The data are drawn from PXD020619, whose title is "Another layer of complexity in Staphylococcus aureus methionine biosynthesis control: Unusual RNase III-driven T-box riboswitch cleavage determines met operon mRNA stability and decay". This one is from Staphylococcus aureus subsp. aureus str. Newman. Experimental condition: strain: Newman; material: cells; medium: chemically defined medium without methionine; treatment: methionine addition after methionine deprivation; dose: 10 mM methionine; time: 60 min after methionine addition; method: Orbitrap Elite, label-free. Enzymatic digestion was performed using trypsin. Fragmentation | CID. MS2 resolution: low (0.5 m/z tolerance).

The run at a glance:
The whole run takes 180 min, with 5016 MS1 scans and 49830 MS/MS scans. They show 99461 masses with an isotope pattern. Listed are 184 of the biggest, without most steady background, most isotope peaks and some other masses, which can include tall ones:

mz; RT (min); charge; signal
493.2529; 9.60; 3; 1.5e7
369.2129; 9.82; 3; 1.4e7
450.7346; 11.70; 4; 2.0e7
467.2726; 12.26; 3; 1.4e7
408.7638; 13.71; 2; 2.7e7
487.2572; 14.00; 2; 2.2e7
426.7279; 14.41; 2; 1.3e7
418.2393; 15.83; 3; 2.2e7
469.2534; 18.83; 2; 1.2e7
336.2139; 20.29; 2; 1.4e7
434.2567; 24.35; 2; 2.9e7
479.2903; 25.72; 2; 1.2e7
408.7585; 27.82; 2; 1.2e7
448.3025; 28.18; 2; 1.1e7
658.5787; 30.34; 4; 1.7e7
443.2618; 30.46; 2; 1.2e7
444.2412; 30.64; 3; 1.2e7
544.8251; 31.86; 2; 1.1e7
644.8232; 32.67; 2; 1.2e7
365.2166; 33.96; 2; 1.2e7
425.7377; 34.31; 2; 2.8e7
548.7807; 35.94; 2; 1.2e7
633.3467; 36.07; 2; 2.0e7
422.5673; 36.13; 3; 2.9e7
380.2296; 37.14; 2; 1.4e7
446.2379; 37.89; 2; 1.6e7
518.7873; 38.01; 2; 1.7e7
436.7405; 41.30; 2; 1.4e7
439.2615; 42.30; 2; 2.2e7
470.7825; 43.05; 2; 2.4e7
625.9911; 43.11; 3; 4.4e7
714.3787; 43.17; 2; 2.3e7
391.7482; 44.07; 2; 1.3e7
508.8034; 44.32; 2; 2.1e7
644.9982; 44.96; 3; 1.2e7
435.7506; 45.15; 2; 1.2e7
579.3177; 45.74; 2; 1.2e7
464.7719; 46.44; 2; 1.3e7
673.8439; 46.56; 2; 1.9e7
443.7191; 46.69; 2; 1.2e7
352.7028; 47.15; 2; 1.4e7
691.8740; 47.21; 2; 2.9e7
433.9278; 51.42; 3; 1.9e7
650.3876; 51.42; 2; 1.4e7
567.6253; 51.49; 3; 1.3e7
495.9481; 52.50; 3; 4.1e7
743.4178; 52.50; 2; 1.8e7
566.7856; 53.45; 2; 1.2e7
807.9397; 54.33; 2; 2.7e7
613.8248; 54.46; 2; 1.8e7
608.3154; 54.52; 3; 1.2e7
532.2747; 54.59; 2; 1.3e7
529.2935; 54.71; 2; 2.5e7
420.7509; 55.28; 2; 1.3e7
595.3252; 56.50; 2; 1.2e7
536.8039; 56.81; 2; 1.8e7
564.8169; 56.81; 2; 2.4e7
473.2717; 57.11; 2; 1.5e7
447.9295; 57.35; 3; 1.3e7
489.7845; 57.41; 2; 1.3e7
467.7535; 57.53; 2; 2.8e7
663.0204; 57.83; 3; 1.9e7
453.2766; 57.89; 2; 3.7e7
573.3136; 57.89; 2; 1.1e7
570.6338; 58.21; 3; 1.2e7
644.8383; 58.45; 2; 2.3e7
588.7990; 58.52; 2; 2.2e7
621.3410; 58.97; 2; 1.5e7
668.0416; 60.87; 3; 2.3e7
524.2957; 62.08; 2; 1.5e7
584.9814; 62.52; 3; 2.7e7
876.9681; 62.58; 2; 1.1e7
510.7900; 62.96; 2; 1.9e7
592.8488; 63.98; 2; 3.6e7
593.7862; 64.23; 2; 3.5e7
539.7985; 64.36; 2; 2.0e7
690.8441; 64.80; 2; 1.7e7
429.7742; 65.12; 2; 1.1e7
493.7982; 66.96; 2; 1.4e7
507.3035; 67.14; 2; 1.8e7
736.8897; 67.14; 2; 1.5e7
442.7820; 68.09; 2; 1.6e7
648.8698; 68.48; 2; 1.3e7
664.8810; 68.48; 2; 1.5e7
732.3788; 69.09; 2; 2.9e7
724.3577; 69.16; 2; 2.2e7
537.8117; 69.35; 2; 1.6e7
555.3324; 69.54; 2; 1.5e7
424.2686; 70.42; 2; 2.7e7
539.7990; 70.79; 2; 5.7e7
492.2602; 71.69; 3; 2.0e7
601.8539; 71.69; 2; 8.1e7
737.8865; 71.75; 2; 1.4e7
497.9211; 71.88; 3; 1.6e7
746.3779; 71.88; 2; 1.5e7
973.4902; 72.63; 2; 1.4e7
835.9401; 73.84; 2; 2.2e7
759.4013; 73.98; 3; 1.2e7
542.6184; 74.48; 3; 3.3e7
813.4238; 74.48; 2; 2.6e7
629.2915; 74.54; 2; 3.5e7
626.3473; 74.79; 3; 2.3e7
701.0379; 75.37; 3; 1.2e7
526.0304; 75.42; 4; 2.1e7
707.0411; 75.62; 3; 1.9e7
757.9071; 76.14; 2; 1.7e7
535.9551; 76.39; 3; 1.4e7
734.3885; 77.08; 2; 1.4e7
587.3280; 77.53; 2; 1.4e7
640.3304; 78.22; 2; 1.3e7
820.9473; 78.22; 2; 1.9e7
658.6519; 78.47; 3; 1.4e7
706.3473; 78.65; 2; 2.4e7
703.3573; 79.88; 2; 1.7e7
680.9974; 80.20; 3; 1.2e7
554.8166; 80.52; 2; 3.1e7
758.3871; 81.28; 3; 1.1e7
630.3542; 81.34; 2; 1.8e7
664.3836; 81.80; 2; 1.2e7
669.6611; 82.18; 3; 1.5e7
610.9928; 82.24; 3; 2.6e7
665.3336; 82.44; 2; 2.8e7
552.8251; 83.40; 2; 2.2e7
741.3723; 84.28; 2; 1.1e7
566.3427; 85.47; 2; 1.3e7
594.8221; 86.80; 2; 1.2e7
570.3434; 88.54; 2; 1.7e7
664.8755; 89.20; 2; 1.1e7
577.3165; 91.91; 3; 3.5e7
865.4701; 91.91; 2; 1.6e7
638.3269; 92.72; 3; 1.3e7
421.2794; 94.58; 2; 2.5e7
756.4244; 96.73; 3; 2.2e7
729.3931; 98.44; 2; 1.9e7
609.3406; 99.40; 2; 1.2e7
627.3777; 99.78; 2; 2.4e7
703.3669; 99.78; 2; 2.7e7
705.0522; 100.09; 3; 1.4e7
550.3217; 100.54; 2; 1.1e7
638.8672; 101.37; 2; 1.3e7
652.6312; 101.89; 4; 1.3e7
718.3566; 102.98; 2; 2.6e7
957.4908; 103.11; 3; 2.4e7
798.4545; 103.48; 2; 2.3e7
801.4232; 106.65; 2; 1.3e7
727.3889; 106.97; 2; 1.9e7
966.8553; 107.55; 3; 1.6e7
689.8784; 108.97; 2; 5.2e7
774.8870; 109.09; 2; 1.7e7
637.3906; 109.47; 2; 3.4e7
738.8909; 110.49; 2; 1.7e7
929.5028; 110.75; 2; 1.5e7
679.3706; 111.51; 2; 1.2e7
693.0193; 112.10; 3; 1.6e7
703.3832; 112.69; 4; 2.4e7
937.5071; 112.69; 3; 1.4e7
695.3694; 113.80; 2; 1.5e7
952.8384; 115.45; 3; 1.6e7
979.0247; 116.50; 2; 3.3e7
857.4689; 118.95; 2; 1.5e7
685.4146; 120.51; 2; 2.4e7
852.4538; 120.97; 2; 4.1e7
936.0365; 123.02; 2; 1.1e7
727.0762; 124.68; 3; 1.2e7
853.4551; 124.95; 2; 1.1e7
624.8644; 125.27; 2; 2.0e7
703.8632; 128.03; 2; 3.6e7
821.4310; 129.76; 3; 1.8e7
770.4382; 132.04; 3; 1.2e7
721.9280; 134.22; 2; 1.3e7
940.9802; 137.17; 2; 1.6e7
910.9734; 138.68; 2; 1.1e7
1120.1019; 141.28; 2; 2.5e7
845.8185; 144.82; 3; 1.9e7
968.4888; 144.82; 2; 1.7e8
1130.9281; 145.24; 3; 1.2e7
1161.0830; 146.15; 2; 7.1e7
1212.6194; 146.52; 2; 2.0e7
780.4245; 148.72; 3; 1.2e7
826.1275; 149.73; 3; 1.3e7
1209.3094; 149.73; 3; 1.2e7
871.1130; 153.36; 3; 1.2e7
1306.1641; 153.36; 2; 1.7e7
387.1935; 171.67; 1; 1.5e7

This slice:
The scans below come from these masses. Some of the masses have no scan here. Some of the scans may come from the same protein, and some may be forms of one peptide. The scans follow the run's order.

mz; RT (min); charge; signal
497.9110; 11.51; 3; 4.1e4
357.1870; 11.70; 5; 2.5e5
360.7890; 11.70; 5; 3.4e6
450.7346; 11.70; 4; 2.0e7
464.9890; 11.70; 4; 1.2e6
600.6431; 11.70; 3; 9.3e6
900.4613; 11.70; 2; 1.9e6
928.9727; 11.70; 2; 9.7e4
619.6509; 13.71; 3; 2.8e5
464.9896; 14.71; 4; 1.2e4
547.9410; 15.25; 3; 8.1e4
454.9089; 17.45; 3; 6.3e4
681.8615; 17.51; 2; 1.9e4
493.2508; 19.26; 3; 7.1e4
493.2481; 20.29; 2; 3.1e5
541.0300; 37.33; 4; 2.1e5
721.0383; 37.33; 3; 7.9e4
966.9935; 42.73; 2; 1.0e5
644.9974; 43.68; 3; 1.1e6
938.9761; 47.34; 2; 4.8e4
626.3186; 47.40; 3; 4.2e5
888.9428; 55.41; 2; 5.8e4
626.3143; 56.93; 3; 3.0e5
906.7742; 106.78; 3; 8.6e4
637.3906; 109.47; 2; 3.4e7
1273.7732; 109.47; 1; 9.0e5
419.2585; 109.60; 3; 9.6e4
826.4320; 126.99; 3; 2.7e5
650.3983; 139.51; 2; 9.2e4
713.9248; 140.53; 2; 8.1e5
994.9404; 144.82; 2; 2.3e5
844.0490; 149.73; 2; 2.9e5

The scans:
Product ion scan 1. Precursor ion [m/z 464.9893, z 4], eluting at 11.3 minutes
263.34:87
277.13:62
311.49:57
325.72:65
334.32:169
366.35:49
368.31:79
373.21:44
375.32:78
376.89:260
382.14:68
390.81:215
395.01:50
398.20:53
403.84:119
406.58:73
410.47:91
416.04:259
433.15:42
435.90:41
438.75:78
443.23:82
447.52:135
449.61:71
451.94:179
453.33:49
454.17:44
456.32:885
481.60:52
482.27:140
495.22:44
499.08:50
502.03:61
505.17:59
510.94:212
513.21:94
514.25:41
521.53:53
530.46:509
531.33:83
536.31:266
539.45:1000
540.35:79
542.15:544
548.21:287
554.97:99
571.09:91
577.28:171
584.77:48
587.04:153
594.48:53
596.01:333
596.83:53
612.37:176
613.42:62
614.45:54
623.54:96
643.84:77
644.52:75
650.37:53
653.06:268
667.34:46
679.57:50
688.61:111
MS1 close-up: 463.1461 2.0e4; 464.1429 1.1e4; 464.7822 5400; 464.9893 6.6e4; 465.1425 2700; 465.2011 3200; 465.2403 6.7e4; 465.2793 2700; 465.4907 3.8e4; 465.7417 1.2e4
Identified fragments: 398.20 = y3, 513.21 = y4, 612.37 = y5, 403.84 = y7^2+, 510.94 = y9^2+, 539.45 = y10^2+, 596.01 = y11^2+, 653.06 = y12^2+, 688.61 = y13^2+, 548.21 = y15^3+, 482.27 = b4, 667.34 = b6, 334.32 = b6^2+, 390.81 = b7^2+, 554.97 = b11^2+, 623.54 = b12^2+, 530.46 = y10-H2O^2+, 536.31 = b5-NH3, 514.25 = y4 iso1, 613.42 = y5 iso1
Candidates, best first:
1. SKEHANIGTIGHVDH(cam)GK: 65%
2. something else: 35%
Source protein: Elongation factor Tu (tuf, A6QEK0), if the peptide is right

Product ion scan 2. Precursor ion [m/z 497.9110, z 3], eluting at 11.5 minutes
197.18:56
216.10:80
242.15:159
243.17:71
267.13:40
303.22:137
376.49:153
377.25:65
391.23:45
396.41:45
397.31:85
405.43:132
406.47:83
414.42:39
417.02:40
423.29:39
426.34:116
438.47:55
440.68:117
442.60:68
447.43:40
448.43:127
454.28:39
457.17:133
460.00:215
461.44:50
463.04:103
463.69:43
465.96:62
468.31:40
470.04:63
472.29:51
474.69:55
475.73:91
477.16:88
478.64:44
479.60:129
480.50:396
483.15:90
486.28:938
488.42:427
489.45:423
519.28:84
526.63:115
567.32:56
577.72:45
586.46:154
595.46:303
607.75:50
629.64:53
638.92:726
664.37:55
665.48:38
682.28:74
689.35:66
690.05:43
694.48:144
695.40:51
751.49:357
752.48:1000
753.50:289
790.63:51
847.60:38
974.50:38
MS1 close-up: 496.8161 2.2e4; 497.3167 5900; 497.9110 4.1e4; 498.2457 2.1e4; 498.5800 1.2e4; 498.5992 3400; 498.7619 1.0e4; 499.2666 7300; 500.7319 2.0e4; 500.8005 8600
Identified fragments: 519.28 = y4, 638.92 = y10^2+, 426.34 = y10^3+, 689.35 = y11^2+, 460.00 = y11^3+, 216.10 = b2, 682.28 = b6, 664.37 = b6-H2O, 303.22 = y2 or b3, 586.46 = b10-H2O^2+ or y9-H2O^2+, 595.46 = y9^2+ or b10^2+
Candidates, best first:
1. NTSHIEYQTDKR: 99%
Source protein: Elongation factor Tu (tuf, A6QEK0)

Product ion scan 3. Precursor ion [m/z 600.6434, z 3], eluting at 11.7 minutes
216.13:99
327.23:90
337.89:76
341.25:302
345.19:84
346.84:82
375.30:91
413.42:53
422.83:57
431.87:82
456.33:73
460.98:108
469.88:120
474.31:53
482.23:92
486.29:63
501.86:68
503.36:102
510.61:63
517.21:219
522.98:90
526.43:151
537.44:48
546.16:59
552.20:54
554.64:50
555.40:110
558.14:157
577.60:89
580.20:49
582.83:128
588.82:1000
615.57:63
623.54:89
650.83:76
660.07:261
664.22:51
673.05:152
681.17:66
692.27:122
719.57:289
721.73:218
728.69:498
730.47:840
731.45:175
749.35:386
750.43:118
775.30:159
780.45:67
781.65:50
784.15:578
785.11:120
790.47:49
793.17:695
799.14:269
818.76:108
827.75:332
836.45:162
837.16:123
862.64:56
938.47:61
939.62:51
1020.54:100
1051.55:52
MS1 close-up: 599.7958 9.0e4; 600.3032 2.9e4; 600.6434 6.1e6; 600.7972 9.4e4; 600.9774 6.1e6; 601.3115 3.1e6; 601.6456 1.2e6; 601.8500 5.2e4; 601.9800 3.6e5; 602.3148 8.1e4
Identified fragments: 341.25 = y3, 456.33 = y4, 555.40 = y5, 692.27 = y6, 346.84 = y6^2+, 749.35 = y7, 375.30 = y7^2+, 431.87 = y8^2+, 1020.54 = y10, 510.61 = y10^2+, 660.07 = y13^2+, 728.69 = y14^2+, 793.17 = y15^2+, 216.13 = b2, 345.19 = b3, 780.45 = b7, 938.47 = b9, 469.88 = b9^2+, 1051.55 = b10, 526.43 = b10^2+, 623.54 = b12^2+, 673.05 = b13^2+, 730.47 = b14^2+, 799.14 = b15^2+, 827.75 = b16^2+, 422.83 = y8-H2O^2+, 501.86 = y10-H2O^2+, 650.83 = y13-H2O^2+, 719.57 = y14-H2O^2+, 327.23 = b3-H2O, 517.21 = b10-H2O^2+, 482.23 = b4 or y9^2+, 750.43 = y7 iso1
Candidates, best first:
1. SKEHANIGTIGHVDHGK: 99%
Source protein: Elongation factor Tu (tuf, A6QEK0)

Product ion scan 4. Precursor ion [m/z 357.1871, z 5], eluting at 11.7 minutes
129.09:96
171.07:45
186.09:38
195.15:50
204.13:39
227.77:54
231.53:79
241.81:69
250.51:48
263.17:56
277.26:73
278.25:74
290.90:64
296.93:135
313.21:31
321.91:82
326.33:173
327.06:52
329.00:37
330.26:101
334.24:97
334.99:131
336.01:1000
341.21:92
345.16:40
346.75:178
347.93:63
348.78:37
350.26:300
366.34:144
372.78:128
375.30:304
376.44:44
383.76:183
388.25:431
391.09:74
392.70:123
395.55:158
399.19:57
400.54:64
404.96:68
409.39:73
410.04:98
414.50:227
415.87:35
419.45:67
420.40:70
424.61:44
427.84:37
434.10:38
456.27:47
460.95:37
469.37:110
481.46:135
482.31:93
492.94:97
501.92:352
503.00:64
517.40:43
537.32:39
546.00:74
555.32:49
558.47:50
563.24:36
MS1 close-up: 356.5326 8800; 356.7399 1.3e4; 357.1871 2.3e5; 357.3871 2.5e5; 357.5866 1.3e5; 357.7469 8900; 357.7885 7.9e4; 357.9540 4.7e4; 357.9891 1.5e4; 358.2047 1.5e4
Identified fragments: no assignments
Candidates, best first: unknown

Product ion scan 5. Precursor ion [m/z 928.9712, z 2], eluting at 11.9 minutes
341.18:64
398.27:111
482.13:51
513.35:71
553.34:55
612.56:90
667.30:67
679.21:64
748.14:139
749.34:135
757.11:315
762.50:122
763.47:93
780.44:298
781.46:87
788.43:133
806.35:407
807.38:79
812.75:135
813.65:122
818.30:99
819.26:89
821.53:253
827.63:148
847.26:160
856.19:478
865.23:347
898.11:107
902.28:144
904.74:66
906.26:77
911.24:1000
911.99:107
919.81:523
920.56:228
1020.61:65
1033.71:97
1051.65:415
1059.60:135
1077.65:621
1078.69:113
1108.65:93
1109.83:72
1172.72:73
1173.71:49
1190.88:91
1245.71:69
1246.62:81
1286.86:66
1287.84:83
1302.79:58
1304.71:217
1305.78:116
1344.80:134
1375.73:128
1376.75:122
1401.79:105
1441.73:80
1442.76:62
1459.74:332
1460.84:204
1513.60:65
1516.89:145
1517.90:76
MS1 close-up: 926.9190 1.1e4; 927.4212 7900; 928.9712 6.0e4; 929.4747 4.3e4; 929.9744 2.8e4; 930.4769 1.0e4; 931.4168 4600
Relative to scan 3, the neutral mass is about 57.02 Da heavier. The peaks in common include scan 3's b7 and b10. Shifted by that mass, divided by the ion's charge: scan 3's b15^2+ to 827.63, b16^2+ to 856.19, y3 to 398.27, y4 to 513.35, y5 to 612.56.
Identified fragments: 398.27 = y3, 513.35 = y4, 612.56 = y5, 806.35 = y7, 1020.61 = y9, 1077.65 = y10, 1190.88 = y11, 1304.71 = y12, 1375.73 = y13, 757.11 = y14^2+, 821.53 = y15^2+, 482.13 = b4, 553.34 = b5, 667.30 = b6, 780.44 = b7, 1051.65 = b10, 1108.65 = b11, 1245.71 = b12, 1344.80 = b13, 1459.74 = b14, 827.63 = b15^2+, 856.19 = b16^2+, 788.43 = y7-H2O, 1059.60 = y10-H2O, 1172.72 = y11-H2O, 1286.86 = y12-H2O, 748.14 = y14-H2O^2+, 762.50 = b7-H2O, 1033.71 = b10-H2O, 1441.73 = b14-H2O, 919.81 = p-H2O^2+, 781.46 = b7 iso1, 807.38 = y7 iso1, 1078.69 = y10 iso1, 1109.83 = b11 iso1, 1305.78 = y12 iso1, 1376.75 = y13 iso1, 1460.84 = b14 iso1
Candidates, best first:
1. SKEHANIGTIGHVDH(cam)GK: 70%
2. something else: 30%
Source protein: Elongation factor Tu (tuf, A6QEK0), if the peptide is right

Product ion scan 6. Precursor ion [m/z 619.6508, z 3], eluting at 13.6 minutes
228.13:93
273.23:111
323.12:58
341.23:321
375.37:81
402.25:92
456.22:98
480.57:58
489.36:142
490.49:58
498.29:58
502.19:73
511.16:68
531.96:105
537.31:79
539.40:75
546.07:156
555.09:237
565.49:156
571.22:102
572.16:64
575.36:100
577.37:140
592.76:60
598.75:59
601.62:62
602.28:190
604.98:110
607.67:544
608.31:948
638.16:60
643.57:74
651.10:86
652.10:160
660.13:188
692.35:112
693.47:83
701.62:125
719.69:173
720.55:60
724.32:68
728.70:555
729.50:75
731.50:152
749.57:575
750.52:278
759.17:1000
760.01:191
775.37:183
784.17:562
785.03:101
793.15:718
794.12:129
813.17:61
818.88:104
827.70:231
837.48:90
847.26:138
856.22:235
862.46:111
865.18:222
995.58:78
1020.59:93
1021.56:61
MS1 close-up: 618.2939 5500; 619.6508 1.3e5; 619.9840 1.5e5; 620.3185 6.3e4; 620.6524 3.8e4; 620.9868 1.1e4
Against scan 3, this peptide measures about 57.02 Da heavier. The peaks in common include scan 3's y4, y6, y7, y7^2+, y10, y13^2+, y14^2+ and y15^2+. Shifted by that mass, divided by the ion's charge: scan 3's b2 to 273.23, b3 to 402.25, b7 to 837.48, b9 to 995.58, b9^2+ to 498.29.
Identified fragments: 341.23 = y3, 456.22 = y4, 692.35 = y6, 749.57 = y7, 375.37 = y7^2+, 862.46 = y8, 1020.59 = y10, 660.13 = y13^2+, 728.70 = y14^2+, 793.15 = y15^2+, 273.23 = b2, 402.25 = b3, 539.40 = b4, 724.32 = b6, 837.48 = b7, 995.58 = b9, 498.29 = b9^2+, 652.10 = b12^2+, 701.62 = b13^2+, 759.17 = b14^2+, 827.70 = b15^2+, 856.22 = b16^2+, 571.22 = b16^3+, 323.12 = y3-H2O, 537.31 = y5-H2O, 489.36 = b9-H2O^2+, 555.09 = b10^2+ or y5, 750.52 = y7 iso1, 1021.56 = y10 iso1
Candidates, best first:
1. (cam)-SKEHANIGTIGHVDHGK: 60%
2. SK(cam)EHANIGTIGHVDHGK: 10%
3. something else: 30%
Source protein: Elongation factor Tu (tuf, A6QEK0), if the peptide is right

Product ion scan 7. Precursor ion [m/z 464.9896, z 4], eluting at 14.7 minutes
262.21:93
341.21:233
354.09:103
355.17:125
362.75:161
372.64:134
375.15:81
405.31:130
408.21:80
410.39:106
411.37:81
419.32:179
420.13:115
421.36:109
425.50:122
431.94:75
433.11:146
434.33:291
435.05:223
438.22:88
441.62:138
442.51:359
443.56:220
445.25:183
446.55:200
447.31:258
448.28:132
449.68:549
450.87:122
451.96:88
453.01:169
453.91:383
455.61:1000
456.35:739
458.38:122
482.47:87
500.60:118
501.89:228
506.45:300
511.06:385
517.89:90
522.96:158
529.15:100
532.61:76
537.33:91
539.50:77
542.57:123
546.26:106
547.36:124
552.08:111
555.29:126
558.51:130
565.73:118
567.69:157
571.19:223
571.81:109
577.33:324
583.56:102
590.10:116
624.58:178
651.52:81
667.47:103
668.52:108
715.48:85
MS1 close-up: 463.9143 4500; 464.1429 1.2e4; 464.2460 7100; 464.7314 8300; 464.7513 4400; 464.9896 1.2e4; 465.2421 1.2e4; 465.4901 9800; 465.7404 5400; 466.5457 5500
Identified fragments: 341.21 = y3, 456.35 = y4, 555.29 = y5, 431.94 = y8^2+, 482.47 = y9^2+, 511.06 = y10^2+, 624.58 = y12^2+, 539.50 = b4, 583.56 = b11^2+, 506.45 = b14^3+
Candidates, best first:
1. (cam)-SKEHANIGTIGHVDHGK: 45%
2. SKEH(cam)ANIGTIGHVDHGK: 20%
3. SK(cam)EHANIGTIGHVDHGK: 10%
4. something else: 25%
Source protein: Elongation factor Tu (tuf, A6QEK0), if the peptide is right

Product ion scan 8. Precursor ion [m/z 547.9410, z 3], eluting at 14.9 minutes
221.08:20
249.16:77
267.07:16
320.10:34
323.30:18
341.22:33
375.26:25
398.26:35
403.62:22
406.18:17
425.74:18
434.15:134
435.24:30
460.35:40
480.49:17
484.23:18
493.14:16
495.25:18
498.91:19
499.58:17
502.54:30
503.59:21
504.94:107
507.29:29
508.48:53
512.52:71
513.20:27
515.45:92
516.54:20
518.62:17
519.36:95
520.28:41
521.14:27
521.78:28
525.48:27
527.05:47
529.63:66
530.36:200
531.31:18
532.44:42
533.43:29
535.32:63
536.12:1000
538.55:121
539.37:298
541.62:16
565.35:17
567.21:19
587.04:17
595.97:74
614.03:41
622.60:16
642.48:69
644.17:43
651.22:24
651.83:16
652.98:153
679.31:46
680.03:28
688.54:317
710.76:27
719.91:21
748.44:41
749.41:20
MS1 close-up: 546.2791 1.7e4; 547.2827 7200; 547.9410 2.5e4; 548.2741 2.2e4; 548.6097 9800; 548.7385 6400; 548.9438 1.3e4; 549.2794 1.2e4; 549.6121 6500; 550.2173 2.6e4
Identified fragments: 341.22 = y3, 513.20 = y4, 460.35 = y8^2+, 539.37 = y10^2+, 595.97 = y11^2+, 652.98 = y12^2+, 688.54 = y13^2+, 504.94 = y14^3+, 530.36 = y10-H2O^2+, 320.10 = b3-H2O, 434.15 = b4-H2O
Candidates, best first:
1. EHANIGTIGHVD(cam)HGK: 35%
2. EHANIGTIGHVDH(cam)GK: 30%
3. EHANIGTIGH(cam)VDHGK: 5%
4. something else: 30%
Source protein: Elongation factor Tu (tuf, A6QEK0), if the peptide is right

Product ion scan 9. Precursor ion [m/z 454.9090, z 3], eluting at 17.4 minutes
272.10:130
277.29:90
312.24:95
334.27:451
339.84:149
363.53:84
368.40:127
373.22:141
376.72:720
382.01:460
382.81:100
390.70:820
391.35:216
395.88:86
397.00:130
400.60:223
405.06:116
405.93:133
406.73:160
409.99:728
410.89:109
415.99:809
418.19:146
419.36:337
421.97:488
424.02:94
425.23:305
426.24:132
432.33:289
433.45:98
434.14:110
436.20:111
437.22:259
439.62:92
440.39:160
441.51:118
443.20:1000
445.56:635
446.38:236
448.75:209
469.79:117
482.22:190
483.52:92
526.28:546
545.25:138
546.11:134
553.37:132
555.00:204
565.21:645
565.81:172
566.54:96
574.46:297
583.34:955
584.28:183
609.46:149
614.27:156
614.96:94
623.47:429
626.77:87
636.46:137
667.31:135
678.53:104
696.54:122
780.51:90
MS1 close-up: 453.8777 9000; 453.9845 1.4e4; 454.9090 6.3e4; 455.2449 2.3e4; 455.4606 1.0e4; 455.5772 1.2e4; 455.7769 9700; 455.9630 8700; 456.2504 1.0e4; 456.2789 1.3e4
Compared with scan 3, this peptide measures about 437.20 Da lighter. Recurring here: scan 3's b7, b9^2+ and b12^2+. Moved by the same mass, divided by the ion's charge: scan 3's y7 to 312.24 (y3 here), y10 to 583.34 (y6 here), y15^2+ to 574.46 (y11^2+ here).
Identified fragments: 312.24 = y3, 425.23 = y4, 526.28 = y5, 583.34 = y6, 696.54 = y7, 405.93 = y8^2+, 574.46 = y11^2+, 482.22 = b4, 553.37 = b5, 277.29 = b5^2+, 667.31 = b6, 334.27 = b6^2+, 780.51 = b7, 390.70 = b7^2+, 419.36 = b8^2+, 469.79 = b9^2+, 555.00 = b11^2+, 623.47 = b12^2+, 415.99 = b12^3+, 584.28 = y6 iso1
Candidates, best first:
1. SKEHANIGTIGHV: 99%
Source protein: Elongation factor Tu (tuf, A6QEK0)

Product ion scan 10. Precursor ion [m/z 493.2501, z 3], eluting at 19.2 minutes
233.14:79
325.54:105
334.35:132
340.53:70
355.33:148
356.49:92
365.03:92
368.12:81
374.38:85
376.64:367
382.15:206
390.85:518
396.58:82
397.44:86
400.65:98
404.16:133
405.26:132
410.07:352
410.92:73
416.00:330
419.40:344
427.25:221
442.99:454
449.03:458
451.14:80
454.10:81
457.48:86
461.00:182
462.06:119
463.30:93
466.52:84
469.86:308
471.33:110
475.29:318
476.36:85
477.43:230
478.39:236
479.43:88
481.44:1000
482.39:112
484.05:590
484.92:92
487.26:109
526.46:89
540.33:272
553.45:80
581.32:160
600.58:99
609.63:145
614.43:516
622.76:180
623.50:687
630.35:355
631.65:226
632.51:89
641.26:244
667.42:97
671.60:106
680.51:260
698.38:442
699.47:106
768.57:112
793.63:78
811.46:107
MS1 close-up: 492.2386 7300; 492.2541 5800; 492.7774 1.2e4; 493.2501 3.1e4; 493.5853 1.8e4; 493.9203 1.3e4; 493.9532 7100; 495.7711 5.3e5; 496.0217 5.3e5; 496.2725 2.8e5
Relative to scan 9, the neutral mass is about 115.02 Da heavier. Recurring here: scan 9's b5, b6, b6^2+, b7^2+, b8^2+, b9^2+ and b12^2+. Moved by the same mass: scan 9's y3 to 427.25 (y4 here), y4 to 540.33 (y5 here), y5 to 641.26 (y6 here), y6 to 698.38 (y7 here), y7 to 811.46 (y8 here).
Identified fragments: 233.14 = y2, 427.25 = y4, 540.33 = y5, 641.26 = y6, 698.38 = y7, 811.46 = y8, 553.45 = b5, 667.42 = b6, 334.35 = b6^2+, 390.85 = b7^2+, 419.40 = b8^2+, 469.86 = b9^2+, 526.46 = b10^2+, 623.50 = b12^2+, 449.03 = b13^3+, 340.53 = y7-H2O^2+, 793.63 = y8-H2O, 699.47 = y7 iso1
Candidates, best first:
1. SKEHANIGTIGHVD: 99%
Source protein: Elongation factor Tu (tuf, A6QEK0)

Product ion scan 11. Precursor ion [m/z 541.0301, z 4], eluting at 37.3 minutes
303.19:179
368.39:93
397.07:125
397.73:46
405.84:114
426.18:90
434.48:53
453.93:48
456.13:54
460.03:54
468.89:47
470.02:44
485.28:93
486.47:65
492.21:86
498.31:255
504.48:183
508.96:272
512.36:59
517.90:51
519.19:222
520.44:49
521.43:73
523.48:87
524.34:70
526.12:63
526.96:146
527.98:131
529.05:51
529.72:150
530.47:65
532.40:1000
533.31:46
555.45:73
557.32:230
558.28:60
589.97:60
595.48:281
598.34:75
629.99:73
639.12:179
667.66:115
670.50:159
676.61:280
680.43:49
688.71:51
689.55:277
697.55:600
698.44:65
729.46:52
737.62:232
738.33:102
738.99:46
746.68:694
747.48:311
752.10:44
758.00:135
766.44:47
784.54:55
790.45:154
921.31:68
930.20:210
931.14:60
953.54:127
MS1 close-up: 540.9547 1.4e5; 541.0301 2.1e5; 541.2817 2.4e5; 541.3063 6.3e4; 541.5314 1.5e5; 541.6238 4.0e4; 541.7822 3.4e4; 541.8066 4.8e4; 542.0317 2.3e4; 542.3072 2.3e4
Against scan 2, this peptide measures about 669.38 Da heavier. Shared peaks include that scan's y4, y10^2+ and y11^2+.
Identified fragments: 303.19 = y2, 519.19 = y4, 405.84 = y6^2+, 526.96 = y8^2+, 595.48 = y9^2+, 639.12 = y10^2+, 689.55 = y11^2+, 746.68 = y12^2+, 498.31 = y12^3+, 456.13 = b4, 557.32 = b5, 670.50 = b6, 784.54 = b7, 555.45 = b10^2+, 676.61 = b12^2+, 758.00 = b13^2+, 766.44 = b7-H2O, 558.28 = b5 iso1
Candidates, best first:
1. ERGITINTSHIEYQTDKR: 99%
Source protein: Elongation factor Tu (tuf, A6QEK0)

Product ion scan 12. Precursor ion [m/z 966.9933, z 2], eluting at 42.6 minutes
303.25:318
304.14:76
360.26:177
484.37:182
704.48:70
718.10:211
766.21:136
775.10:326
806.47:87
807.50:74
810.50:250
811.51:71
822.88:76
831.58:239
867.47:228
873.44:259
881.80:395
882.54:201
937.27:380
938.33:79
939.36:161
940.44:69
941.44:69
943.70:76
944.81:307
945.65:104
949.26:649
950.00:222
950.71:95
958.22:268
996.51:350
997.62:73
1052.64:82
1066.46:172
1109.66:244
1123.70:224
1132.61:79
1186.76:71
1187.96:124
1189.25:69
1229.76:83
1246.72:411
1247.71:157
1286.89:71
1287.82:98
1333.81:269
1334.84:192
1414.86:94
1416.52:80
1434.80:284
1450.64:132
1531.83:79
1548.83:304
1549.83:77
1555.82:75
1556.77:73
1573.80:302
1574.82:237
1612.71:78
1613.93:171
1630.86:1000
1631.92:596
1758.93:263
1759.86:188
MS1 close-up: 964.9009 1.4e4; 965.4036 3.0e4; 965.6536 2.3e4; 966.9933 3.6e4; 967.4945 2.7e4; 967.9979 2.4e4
Identified fragments: 360.26 = y2, 704.48 = y5, 867.47 = y6, 996.51 = y7, 1109.66 = y8, 1246.72 = y9, 1333.81 = y10, 1434.80 = y11, 718.10 = y11^2+, 1548.83 = y12, 775.10 = y12^2+, 831.58 = y13^2+, 881.80 = y14^2+, 1229.76 = b11, 1573.80 = b14, 1758.93 = b15, 1531.83 = y12-NH3, 806.47 = b8-H2O, 1555.82 = b14-H2O, 958.22 = p-H2O^2+, 997.62 = y7 iso1, 1247.71 = y9 iso1, 1334.84 = y10 iso1, 1549.83 = y12 iso1, 1574.82 = b14 iso1, 1759.86 = b15 iso1
Candidates, best first:
1. GITINTSHIEYQTDK(cam)R: 45%
2. GITINTSHIEYQTD(cam)KR: 20%
3. GITINTSHIE(cam)YQTDKR: 5%
4. something else: 30%
Source protein: Elongation factor Tu (tuf, A6QEK0), if the peptide is right

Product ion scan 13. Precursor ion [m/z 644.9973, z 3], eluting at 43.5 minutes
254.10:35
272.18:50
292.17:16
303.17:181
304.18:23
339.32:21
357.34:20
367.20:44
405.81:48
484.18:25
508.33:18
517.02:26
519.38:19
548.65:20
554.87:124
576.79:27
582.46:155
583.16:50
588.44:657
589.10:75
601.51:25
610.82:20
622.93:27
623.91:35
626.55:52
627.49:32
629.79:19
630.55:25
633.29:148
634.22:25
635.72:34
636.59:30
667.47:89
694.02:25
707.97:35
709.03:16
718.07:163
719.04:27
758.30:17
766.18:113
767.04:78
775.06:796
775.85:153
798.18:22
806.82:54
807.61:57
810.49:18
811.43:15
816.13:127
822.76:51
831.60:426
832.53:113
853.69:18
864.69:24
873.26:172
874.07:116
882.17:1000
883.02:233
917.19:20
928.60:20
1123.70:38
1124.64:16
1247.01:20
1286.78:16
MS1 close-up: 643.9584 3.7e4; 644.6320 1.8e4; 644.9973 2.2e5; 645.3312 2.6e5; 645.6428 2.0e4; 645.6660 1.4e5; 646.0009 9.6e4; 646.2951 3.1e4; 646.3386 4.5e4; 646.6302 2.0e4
Identified fragments: 303.17 = y2, 405.81 = y6^2+, 623.91 = y9^2+, 667.47 = y10^2+, 718.07 = y11^2+, 775.06 = y12^2+, 831.60 = y13^2+, 554.87 = y13^3+, 882.17 = y14^2+, 588.44 = y14^3+, 272.18 = b3, 1123.70 = b10, 707.97 = b12^2+, 816.13 = b14^2+, 254.10 = b3-H2O, 367.20 = b4-H2O, 582.46 = b6-H2O or y14-H2O^3+, 766.18 = y12-H2O^2+ or y12-NH3^2+, 873.26 = y14-H2O^2+ or y14-NH3^2+, 1124.64 = b10 iso1
Candidates, best first:
1. GITINTSH(cam)IEYQTDKR: 50%
2. GITINTSHIE(cam)YQTDKR: 25%
3. something else: 25%
Source protein: Elongation factor Tu (tuf, A6QEK0), if the peptide is right

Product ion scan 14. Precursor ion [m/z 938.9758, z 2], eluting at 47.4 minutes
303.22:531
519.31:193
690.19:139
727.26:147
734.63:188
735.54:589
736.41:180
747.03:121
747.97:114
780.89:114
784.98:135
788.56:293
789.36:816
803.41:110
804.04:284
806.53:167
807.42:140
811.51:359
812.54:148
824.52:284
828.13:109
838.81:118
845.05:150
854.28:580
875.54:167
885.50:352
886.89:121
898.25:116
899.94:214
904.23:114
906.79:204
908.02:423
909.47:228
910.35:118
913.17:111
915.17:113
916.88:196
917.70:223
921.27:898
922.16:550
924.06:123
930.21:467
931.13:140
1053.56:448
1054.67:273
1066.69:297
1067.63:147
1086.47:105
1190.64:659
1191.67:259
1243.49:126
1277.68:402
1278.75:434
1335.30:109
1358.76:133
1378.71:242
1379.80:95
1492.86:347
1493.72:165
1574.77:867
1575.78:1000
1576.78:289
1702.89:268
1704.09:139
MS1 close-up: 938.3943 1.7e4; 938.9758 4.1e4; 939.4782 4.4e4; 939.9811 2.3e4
Relative to scan 11, the neutral mass is about 284.15 Da lighter. Recurring here: scan 11's y2, y4 and y12^2+.
Identified fragments: 303.22 = y2, 519.31 = y4, 811.51 = y6, 1053.56 = y8, 1190.64 = y9, 1277.68 = y10, 1378.71 = y11, 690.19 = y11^2+, 1492.86 = y12, 747.03 = y12^2+, 803.41 = y13^2+, 854.28 = y14^2+, 824.52 = b8, 1066.69 = b10, 1358.76 = b12, 1574.77 = b14, 1702.89 = b15, 806.53 = b8-H2O, 930.21 = p-H2O^2+, 812.54 = y6 iso1, 1054.67 = y8 iso1, 1067.63 = b10 iso1, 1191.67 = y9 iso1, 1379.80 = y11 iso1, 1493.72 = y12 iso1, 1575.78 = b14 iso1, 1704.09 = b15 iso1
Candidates, best first:
1. GITINTSHIEYQ(deam)TDKR: 98%
Source protein: Elongation factor Tu (tuf, A6QEK0)

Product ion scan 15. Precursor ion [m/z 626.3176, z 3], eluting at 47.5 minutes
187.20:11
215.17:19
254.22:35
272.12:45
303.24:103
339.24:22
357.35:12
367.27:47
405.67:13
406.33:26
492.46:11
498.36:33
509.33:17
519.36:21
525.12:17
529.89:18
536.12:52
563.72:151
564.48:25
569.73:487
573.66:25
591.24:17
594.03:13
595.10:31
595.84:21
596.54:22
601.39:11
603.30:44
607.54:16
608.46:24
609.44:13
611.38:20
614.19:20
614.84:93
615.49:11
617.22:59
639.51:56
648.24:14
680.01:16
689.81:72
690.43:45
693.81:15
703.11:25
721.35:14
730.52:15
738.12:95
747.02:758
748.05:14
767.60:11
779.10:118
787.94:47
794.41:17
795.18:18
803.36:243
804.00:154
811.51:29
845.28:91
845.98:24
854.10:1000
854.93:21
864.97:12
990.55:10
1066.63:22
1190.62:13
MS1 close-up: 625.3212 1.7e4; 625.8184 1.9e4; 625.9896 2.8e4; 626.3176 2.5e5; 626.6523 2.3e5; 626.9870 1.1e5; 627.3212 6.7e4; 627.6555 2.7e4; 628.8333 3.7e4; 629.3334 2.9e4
The same neutral mass as scan 14, at another charge and at about the same time. Shared peaks include that scan's b10, y2, y4, y6, y11^2+, y12^2+, y13^2+ and y14^2+.
Identified fragments: 303.24 = y2, 519.36 = y4, 811.51 = y6, 406.33 = y6^2+, 595.84 = y9^2+, 639.51 = y10^2+, 689.81 = y11^2+, 747.02 = y12^2+, 498.36 = y12^3+, 803.36 = y13^2+, 536.12 = y13^3+, 854.10 = y14^2+, 569.73 = y14^3+, 272.12 = b3, 1066.63 = b10, 787.94 = b14^2+, 738.12 = y12-H2O^2+, 563.72 = y14-H2O^3+, 254.22 = b3-H2O, 367.27 = b4-H2O, 779.10 = b14-H2O^2+, 845.28 = y14-H2O^2+ or y14-NH3^2+
Candidates, best first:
1. GITINTSHIEYQ(deam)TDKR: 98%
Source protein: Elongation factor Tu (tuf, A6QEK0)

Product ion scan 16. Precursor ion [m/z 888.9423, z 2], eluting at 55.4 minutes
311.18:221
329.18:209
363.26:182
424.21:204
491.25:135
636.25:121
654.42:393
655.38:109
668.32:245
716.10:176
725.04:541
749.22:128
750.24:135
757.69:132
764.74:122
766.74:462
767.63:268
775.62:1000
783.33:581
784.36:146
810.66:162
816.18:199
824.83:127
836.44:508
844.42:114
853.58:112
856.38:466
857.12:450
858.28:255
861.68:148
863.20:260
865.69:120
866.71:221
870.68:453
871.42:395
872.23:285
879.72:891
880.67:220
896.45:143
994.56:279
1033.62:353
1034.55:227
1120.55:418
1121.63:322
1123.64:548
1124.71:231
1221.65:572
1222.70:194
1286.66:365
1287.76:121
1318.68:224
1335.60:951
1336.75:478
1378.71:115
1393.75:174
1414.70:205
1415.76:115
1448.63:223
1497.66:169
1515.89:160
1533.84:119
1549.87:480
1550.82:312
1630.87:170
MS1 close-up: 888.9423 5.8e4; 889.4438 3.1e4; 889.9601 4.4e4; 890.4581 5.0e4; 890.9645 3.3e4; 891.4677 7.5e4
Identified fragments: 363.26 = y3, 491.25 = y4, 654.42 = y5, 783.33 = y6, 896.45 = y7, 1033.62 = y8, 1120.55 = y9, 1221.65 = y10, 1335.60 = y11, 668.32 = y11^2+, 1448.63 = y12, 725.04 = y12^2+, 1549.87 = y13, 775.62 = y13^2+, 329.18 = b3, 994.56 = b9, 1123.64 = b10, 1286.66 = b11, 1414.70 = b12, 1515.89 = b13, 1630.87 = b14, 816.18 = b14^2+, 636.25 = y5-H2O, 1318.68 = y11-NH3, 311.18 = b3-H2O, 424.21 = b4-H2O, 879.72 = p-H2O^2+, 655.38 = y5 iso1, 784.36 = y6 iso1, 1034.55 = y8 iso1, 1121.63 = y9 iso1, 1124.71 = b10 iso1, 1222.70 = y10 iso1, 1287.76 = b11 iso1, 1336.75 = y11 iso1, 1415.76 = b12 iso1, 1550.82 = y13 iso1
Candidates, best first:
1. (cam)-GITINTSHIEYQTDK: 70%
2. something else: 30%
Source protein: Elongation factor Tu (tuf, A6QEK0), if the peptide is right

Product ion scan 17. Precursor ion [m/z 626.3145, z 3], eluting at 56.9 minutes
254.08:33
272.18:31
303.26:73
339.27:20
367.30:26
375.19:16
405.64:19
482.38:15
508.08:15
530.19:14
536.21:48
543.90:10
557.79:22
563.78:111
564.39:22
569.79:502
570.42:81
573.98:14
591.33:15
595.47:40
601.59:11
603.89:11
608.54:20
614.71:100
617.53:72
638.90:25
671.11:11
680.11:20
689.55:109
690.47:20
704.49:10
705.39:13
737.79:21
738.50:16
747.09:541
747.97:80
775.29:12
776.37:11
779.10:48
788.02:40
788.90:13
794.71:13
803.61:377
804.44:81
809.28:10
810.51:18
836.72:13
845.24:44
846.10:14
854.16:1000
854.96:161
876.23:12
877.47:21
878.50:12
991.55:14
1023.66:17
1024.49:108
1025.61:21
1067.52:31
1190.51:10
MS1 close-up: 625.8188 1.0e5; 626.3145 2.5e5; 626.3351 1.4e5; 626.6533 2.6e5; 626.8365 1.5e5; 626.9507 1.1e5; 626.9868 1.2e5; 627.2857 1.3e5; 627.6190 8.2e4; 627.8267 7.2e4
The same precursor as scan 15, but 9 min later. A modification may sit on another residue here, which would move the fragments between the two sites. The peaks in common include scan 15's y2, y9^2+, y11^2+, y12^2+, y13^2+, y13^3+, y14^2+ and y14^3+.
Identified fragments: 303.26 = y2, 595.47 = y9^2+, 638.90 = y10^2+, 689.55 = y11^2+, 747.09 = y12^2+, 803.61 = y13^2+, 536.21 = y13^3+, 854.16 = y14^2+, 569.79 = y14^3+, 272.18 = b3, 1067.52 = b10, 788.02 = b14^2+, 737.79 = y12-H2O^2+, 563.78 = y14-H2O^3+, 254.08 = b3-H2O, 367.30 = b4-H2O, 779.10 = b14-H2O^2+
Candidates, best first:
1. GITIN(deam)TSHIEYQTDKR: 85%
2. something else: 15%
Source protein: Elongation factor Tu (tuf, A6QEK0)

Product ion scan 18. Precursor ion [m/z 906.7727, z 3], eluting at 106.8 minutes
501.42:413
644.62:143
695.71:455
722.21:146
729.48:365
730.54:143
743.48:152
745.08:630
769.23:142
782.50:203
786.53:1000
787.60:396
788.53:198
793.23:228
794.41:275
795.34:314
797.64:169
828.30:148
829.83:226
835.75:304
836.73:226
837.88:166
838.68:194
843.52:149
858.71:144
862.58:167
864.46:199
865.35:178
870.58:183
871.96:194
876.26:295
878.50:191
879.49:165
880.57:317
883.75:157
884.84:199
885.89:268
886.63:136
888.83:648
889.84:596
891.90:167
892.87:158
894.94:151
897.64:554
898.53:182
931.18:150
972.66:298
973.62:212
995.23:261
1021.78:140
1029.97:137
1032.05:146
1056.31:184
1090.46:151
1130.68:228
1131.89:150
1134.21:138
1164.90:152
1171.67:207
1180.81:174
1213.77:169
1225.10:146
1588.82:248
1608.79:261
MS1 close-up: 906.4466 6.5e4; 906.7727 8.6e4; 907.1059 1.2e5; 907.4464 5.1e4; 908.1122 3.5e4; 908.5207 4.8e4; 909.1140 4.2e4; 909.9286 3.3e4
Identified fragments: 501.42 = y4, 729.48 = y6, 786.53 = y7, 972.66 = y9, 1130.68 = y11, 695.71 = b14^2+, 745.08 = b15^2+, 995.23 = b21^2+, 769.23 = y15-H2O^2+, 883.75 = y18-H2O^2+, 730.54 = y6 iso1, 787.60 = y7 iso1, 973.62 = y9 iso1
Candidates, best first:
1. NMITGAAQM(ox)DGGILVVSAADGPMPQTR as its M+1 isotope: 75%
2. something else: 25%
Source protein: Elongation factor Tu (tuf, A6QEK0), if the peptide is right

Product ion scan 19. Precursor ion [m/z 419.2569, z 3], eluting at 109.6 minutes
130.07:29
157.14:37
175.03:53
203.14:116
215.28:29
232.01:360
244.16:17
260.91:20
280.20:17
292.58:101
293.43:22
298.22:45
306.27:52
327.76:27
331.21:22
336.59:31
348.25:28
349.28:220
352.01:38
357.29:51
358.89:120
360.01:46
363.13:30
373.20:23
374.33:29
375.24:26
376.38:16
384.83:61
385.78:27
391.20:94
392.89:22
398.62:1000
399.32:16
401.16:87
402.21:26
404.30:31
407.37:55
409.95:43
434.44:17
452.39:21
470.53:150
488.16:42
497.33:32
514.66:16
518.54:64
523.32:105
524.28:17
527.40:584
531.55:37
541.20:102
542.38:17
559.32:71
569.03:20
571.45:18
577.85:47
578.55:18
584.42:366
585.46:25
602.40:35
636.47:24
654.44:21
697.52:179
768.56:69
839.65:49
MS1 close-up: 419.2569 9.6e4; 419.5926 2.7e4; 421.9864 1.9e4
Identified fragments: no assignments
Candidates, best first: unidentified

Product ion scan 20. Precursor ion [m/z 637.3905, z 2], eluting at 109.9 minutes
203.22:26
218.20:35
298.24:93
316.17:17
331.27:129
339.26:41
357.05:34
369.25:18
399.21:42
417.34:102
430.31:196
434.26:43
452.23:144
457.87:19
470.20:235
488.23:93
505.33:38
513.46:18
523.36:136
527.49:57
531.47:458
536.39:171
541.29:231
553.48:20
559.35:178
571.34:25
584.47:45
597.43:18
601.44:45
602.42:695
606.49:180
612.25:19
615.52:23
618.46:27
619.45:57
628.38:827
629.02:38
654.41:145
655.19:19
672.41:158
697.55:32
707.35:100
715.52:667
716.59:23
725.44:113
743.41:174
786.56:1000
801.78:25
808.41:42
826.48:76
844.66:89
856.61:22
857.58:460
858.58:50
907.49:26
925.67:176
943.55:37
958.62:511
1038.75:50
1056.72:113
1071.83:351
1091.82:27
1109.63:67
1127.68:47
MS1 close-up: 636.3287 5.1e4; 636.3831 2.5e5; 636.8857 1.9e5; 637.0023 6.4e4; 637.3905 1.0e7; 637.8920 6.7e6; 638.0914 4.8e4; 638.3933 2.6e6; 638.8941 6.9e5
Identified fragments: 218.20 = y2, 331.27 = y3, 430.31 = y4, 531.47 = y5, 602.42 = y6, 715.52 = y7, 786.56 = y8, 857.58 = y9, 958.62 = y10, 1071.83 = y11, 536.39 = y11^2+, 203.22 = b2, 417.34 = b4, 488.23 = b5, 559.35 = b6, 672.41 = b7, 743.41 = b8, 844.66 = b9, 943.55 = b10, 1056.72 = b11, 1127.68 = b12, 584.47 = y6-H2O, 697.55 = y7-H2O, 298.24 = b3-H2O, 399.21 = b4-H2O, 470.20 = b5-H2O, 541.29 = b6-H2O, 654.41 = b7-H2O, 725.44 = b8-H2O, 826.48 = b9-H2O, 925.67 = b10-H2O, 1038.75 = b11-H2O, 1109.63 = b12-H2O, 628.38 = p-H2O^2+, 716.59 = y7 iso1, 858.58 = y9 iso1
Candidates, best first:
1. TTLTAAIATVLAK: 99%
Source protein: Elongation factor Tu (tuf, A6QEK0)

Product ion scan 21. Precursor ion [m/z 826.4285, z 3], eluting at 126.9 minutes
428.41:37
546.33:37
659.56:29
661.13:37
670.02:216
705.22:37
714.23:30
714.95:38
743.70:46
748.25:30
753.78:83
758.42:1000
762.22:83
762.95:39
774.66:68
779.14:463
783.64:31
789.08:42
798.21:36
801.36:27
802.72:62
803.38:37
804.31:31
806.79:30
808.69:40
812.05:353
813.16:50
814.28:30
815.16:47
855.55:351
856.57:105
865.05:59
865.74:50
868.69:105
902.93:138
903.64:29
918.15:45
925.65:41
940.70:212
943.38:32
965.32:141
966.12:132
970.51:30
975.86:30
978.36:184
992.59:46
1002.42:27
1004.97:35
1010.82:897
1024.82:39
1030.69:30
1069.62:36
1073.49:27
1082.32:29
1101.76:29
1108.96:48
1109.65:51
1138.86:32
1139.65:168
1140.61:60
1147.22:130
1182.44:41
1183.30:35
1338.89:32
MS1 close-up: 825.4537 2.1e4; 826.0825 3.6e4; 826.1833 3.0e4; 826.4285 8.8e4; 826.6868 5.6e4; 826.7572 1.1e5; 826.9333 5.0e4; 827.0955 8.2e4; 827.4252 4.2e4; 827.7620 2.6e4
Identified fragments: 546.33 = y6, 659.56 = y7, 758.42 = y8, 855.55 = y9, 1069.62 = y11, 1338.89 = y14, 670.02 = y14^2+, 992.59 = b8, 1139.65 = b9, 762.22 = b13^2+, 812.05 = b14^2+, 1030.69 = b19^2+, 1109.65 = b21^2+, 753.78 = b13-H2O^2+ or b13-NH3^2+, 856.57 = y9 iso1, 1140.61 = b9 iso1
Candidates, best first:
1. RDLLSEYDFPGDDVPVIAGSALK: 90%
Source protein: Elongation factor Tu (tuf, A6QEK0)

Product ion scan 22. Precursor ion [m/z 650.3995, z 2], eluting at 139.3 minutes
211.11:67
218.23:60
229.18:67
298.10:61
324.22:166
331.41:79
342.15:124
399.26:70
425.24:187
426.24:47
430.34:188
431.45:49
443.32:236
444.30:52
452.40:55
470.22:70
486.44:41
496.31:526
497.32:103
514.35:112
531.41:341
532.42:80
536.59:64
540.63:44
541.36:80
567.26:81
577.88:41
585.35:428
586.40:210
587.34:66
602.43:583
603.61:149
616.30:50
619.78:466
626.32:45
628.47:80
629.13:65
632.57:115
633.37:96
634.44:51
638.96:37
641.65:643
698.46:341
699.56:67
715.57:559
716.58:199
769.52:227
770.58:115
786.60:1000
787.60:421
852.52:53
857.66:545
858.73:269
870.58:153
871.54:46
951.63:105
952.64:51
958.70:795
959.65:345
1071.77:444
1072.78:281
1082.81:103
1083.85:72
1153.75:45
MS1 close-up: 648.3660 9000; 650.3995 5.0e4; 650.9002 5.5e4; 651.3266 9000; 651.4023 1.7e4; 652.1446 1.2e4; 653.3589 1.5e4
Against scan 20, this peptide measures about 26.02 Da heavier. Recurring here: scan 20's y5, y6, y7, y8, y9, y10, y11 and y11^2+. Shifted by that mass: scan 20's b2 to 229.18, b4 to 443.32, b5 to 514.35, b6 to 585.35, b7 to 698.46.
Identified fragments: 218.23 = y2, 331.41 = y3, 430.34 = y4, 531.41 = y5, 602.43 = y6, 715.57 = y7, 786.60 = y8, 857.66 = y9, 958.70 = y10, 1071.77 = y11, 536.59 = y11^2+, 229.18 = b2, 342.15 = b3, 443.32 = b4, 514.35 = b5, 585.35 = b6, 698.46 = b7, 769.52 = b8, 870.58 = b9, 1082.81 = b11, 1153.75 = b12, 211.11 = b2-H2O, 324.22 = b3-H2O, 425.24 = b4-H2O, 496.31 = b5-H2O, 852.52 = b9-H2O, 951.63 = b10-H2O, 486.44 = a5, 641.65 = p-H2O^2+, 426.24 = b4-H2O iso1, 431.45 = y4 iso1, 444.30 = b4 iso1, 497.32 = b5-H2O iso1, 532.42 = y5 iso1, 586.40 = b6 iso1, 603.61 = y6 iso1, 699.56 = b7 iso1, 716.58 = y7 iso1, 770.58 = b8 iso1, 787.60 = y8 iso1, 858.73 = y9 iso1, 871.54 = b9 iso1, 959.65 = y10 iso1, 1072.78 = y11 iso1, 1083.85 = b11 iso1
Candidates, best first:
1. (+26)-TTLTAAIATVLAK: 75%
2. something else: 25%
Source protein: Elongation factor Tu (tuf, A6QEK0), if the peptide is right

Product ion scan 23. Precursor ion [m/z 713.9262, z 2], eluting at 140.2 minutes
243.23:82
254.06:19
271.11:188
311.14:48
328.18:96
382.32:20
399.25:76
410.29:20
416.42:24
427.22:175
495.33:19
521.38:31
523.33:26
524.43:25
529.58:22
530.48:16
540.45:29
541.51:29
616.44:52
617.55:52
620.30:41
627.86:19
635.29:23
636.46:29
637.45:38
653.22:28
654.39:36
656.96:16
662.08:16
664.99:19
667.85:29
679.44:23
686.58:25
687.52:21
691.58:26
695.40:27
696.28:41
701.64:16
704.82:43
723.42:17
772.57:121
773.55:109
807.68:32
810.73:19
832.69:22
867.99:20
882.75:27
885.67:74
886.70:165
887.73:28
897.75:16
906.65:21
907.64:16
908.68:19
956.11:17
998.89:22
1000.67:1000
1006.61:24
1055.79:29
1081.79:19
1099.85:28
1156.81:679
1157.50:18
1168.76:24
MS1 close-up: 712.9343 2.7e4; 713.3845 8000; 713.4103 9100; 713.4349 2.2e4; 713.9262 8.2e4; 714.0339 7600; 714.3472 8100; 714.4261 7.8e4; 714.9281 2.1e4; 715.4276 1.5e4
Identified fragments: 521.38 = y4, 620.30 = y5, 832.69 = y7, 1000.67 = y9, 1099.85 = y10, 1156.81 = y11, 271.11 = b2, 328.18 = b3, 427.22 = b4, 807.68 = b8, 906.65 = b9, 886.70 = y8-NH3, 311.14 = b3-NH3, 410.29 = b4-NH3, 399.25 = a4, 243.23 = a2 or y2-H2O, 887.73 = y8-NH3 iso1
Candidates, best first:
1. (cam)-NVGVPALVVFLNK: 60%
2. something else: 40%
Source protein: Elongation factor Tu (tuf, A6QEK0), if the peptide is right

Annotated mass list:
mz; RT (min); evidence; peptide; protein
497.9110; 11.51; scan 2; NTSHIEYQTDKR; tuf
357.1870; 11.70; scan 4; unlabelled; -
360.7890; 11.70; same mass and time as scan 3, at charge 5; SKEHANIGTIGHVDHGK; tuf
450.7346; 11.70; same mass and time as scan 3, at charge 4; SKEHANIGTIGHVDHGK; tuf
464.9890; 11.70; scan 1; SKEHANIGTIGHVDH(cam)GK (uncertain); tuf, if the peptide is right
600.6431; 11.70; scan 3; SKEHANIGTIGHVDHGK; tuf
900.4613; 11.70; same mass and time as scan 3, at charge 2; SKEHANIGTIGHVDHGK; tuf
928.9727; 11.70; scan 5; SKEHANIGTIGHVDH(cam)GK (uncertain); tuf, if the peptide is right
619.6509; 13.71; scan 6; (cam)-SKEHANIGTIGHVDHGK (uncertain); tuf, if the peptide is right
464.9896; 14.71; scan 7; (cam)-SKEHANIGTIGHVDHGK (only a guess); tuf, if the peptide is right
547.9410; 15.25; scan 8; EHANIGTIGHVD(cam)HGK (only a guess); tuf, if the peptide is right
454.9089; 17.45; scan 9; SKEHANIGTIGHV; tuf
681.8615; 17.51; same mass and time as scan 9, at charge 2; SKEHANIGTIGHV; tuf
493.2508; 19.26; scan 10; SKEHANIGTIGHVD; tuf
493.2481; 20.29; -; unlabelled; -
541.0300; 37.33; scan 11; ERGITINTSHIEYQTDKR; tuf
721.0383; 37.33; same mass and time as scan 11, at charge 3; ERGITINTSHIEYQTDKR; tuf
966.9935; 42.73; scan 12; GITINTSHIEYQTDK(cam)R (only a guess); tuf, if the peptide is right
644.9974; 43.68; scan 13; GITINTSH(cam)IEYQTDKR (only a guess); tuf, if the peptide is right
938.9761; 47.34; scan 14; GITINTSHIEYQ(deam)TDKR; tuf
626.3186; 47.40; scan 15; GITINTSHIEYQ(deam)TDKR; tuf
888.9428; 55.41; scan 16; (cam)-GITINTSHIEYQTDK (uncertain); tuf, if the peptide is right
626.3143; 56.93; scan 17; GITIN(deam)TSHIEYQTDKR; tuf
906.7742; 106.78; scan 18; NMITGAAQM(ox)DGGILVVSAADGPMPQTR as its M+1 isotope (uncertain); tuf, if the peptide is right
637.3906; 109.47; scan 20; TTLTAAIATVLAK; tuf
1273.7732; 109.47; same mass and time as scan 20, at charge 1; TTLTAAIATVLAK; tuf
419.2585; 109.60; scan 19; unlabelled; -
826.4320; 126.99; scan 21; RDLLSEYDFPGDDVPVIAGSALK; tuf
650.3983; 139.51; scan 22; (+26)-TTLTAAIATVLAK (uncertain); tuf, if the peptide is right
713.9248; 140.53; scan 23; (cam)-NVGVPALVVFLNK (uncertain); tuf, if the peptide is right
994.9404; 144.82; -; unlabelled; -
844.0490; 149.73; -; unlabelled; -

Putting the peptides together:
- Scans 2, 3, 9, 10, 11, 14, 15, 17, 20 and 21: 8 peptides of Elongation factor Tu (tuf, A6QEK0). These scans cover residues 9-38, 58-75 and 155-177 of its 394 residues. Scans 1, 5, 6, 7, 8, 12, 13, 16, 18, 22 and 23 may belong here too.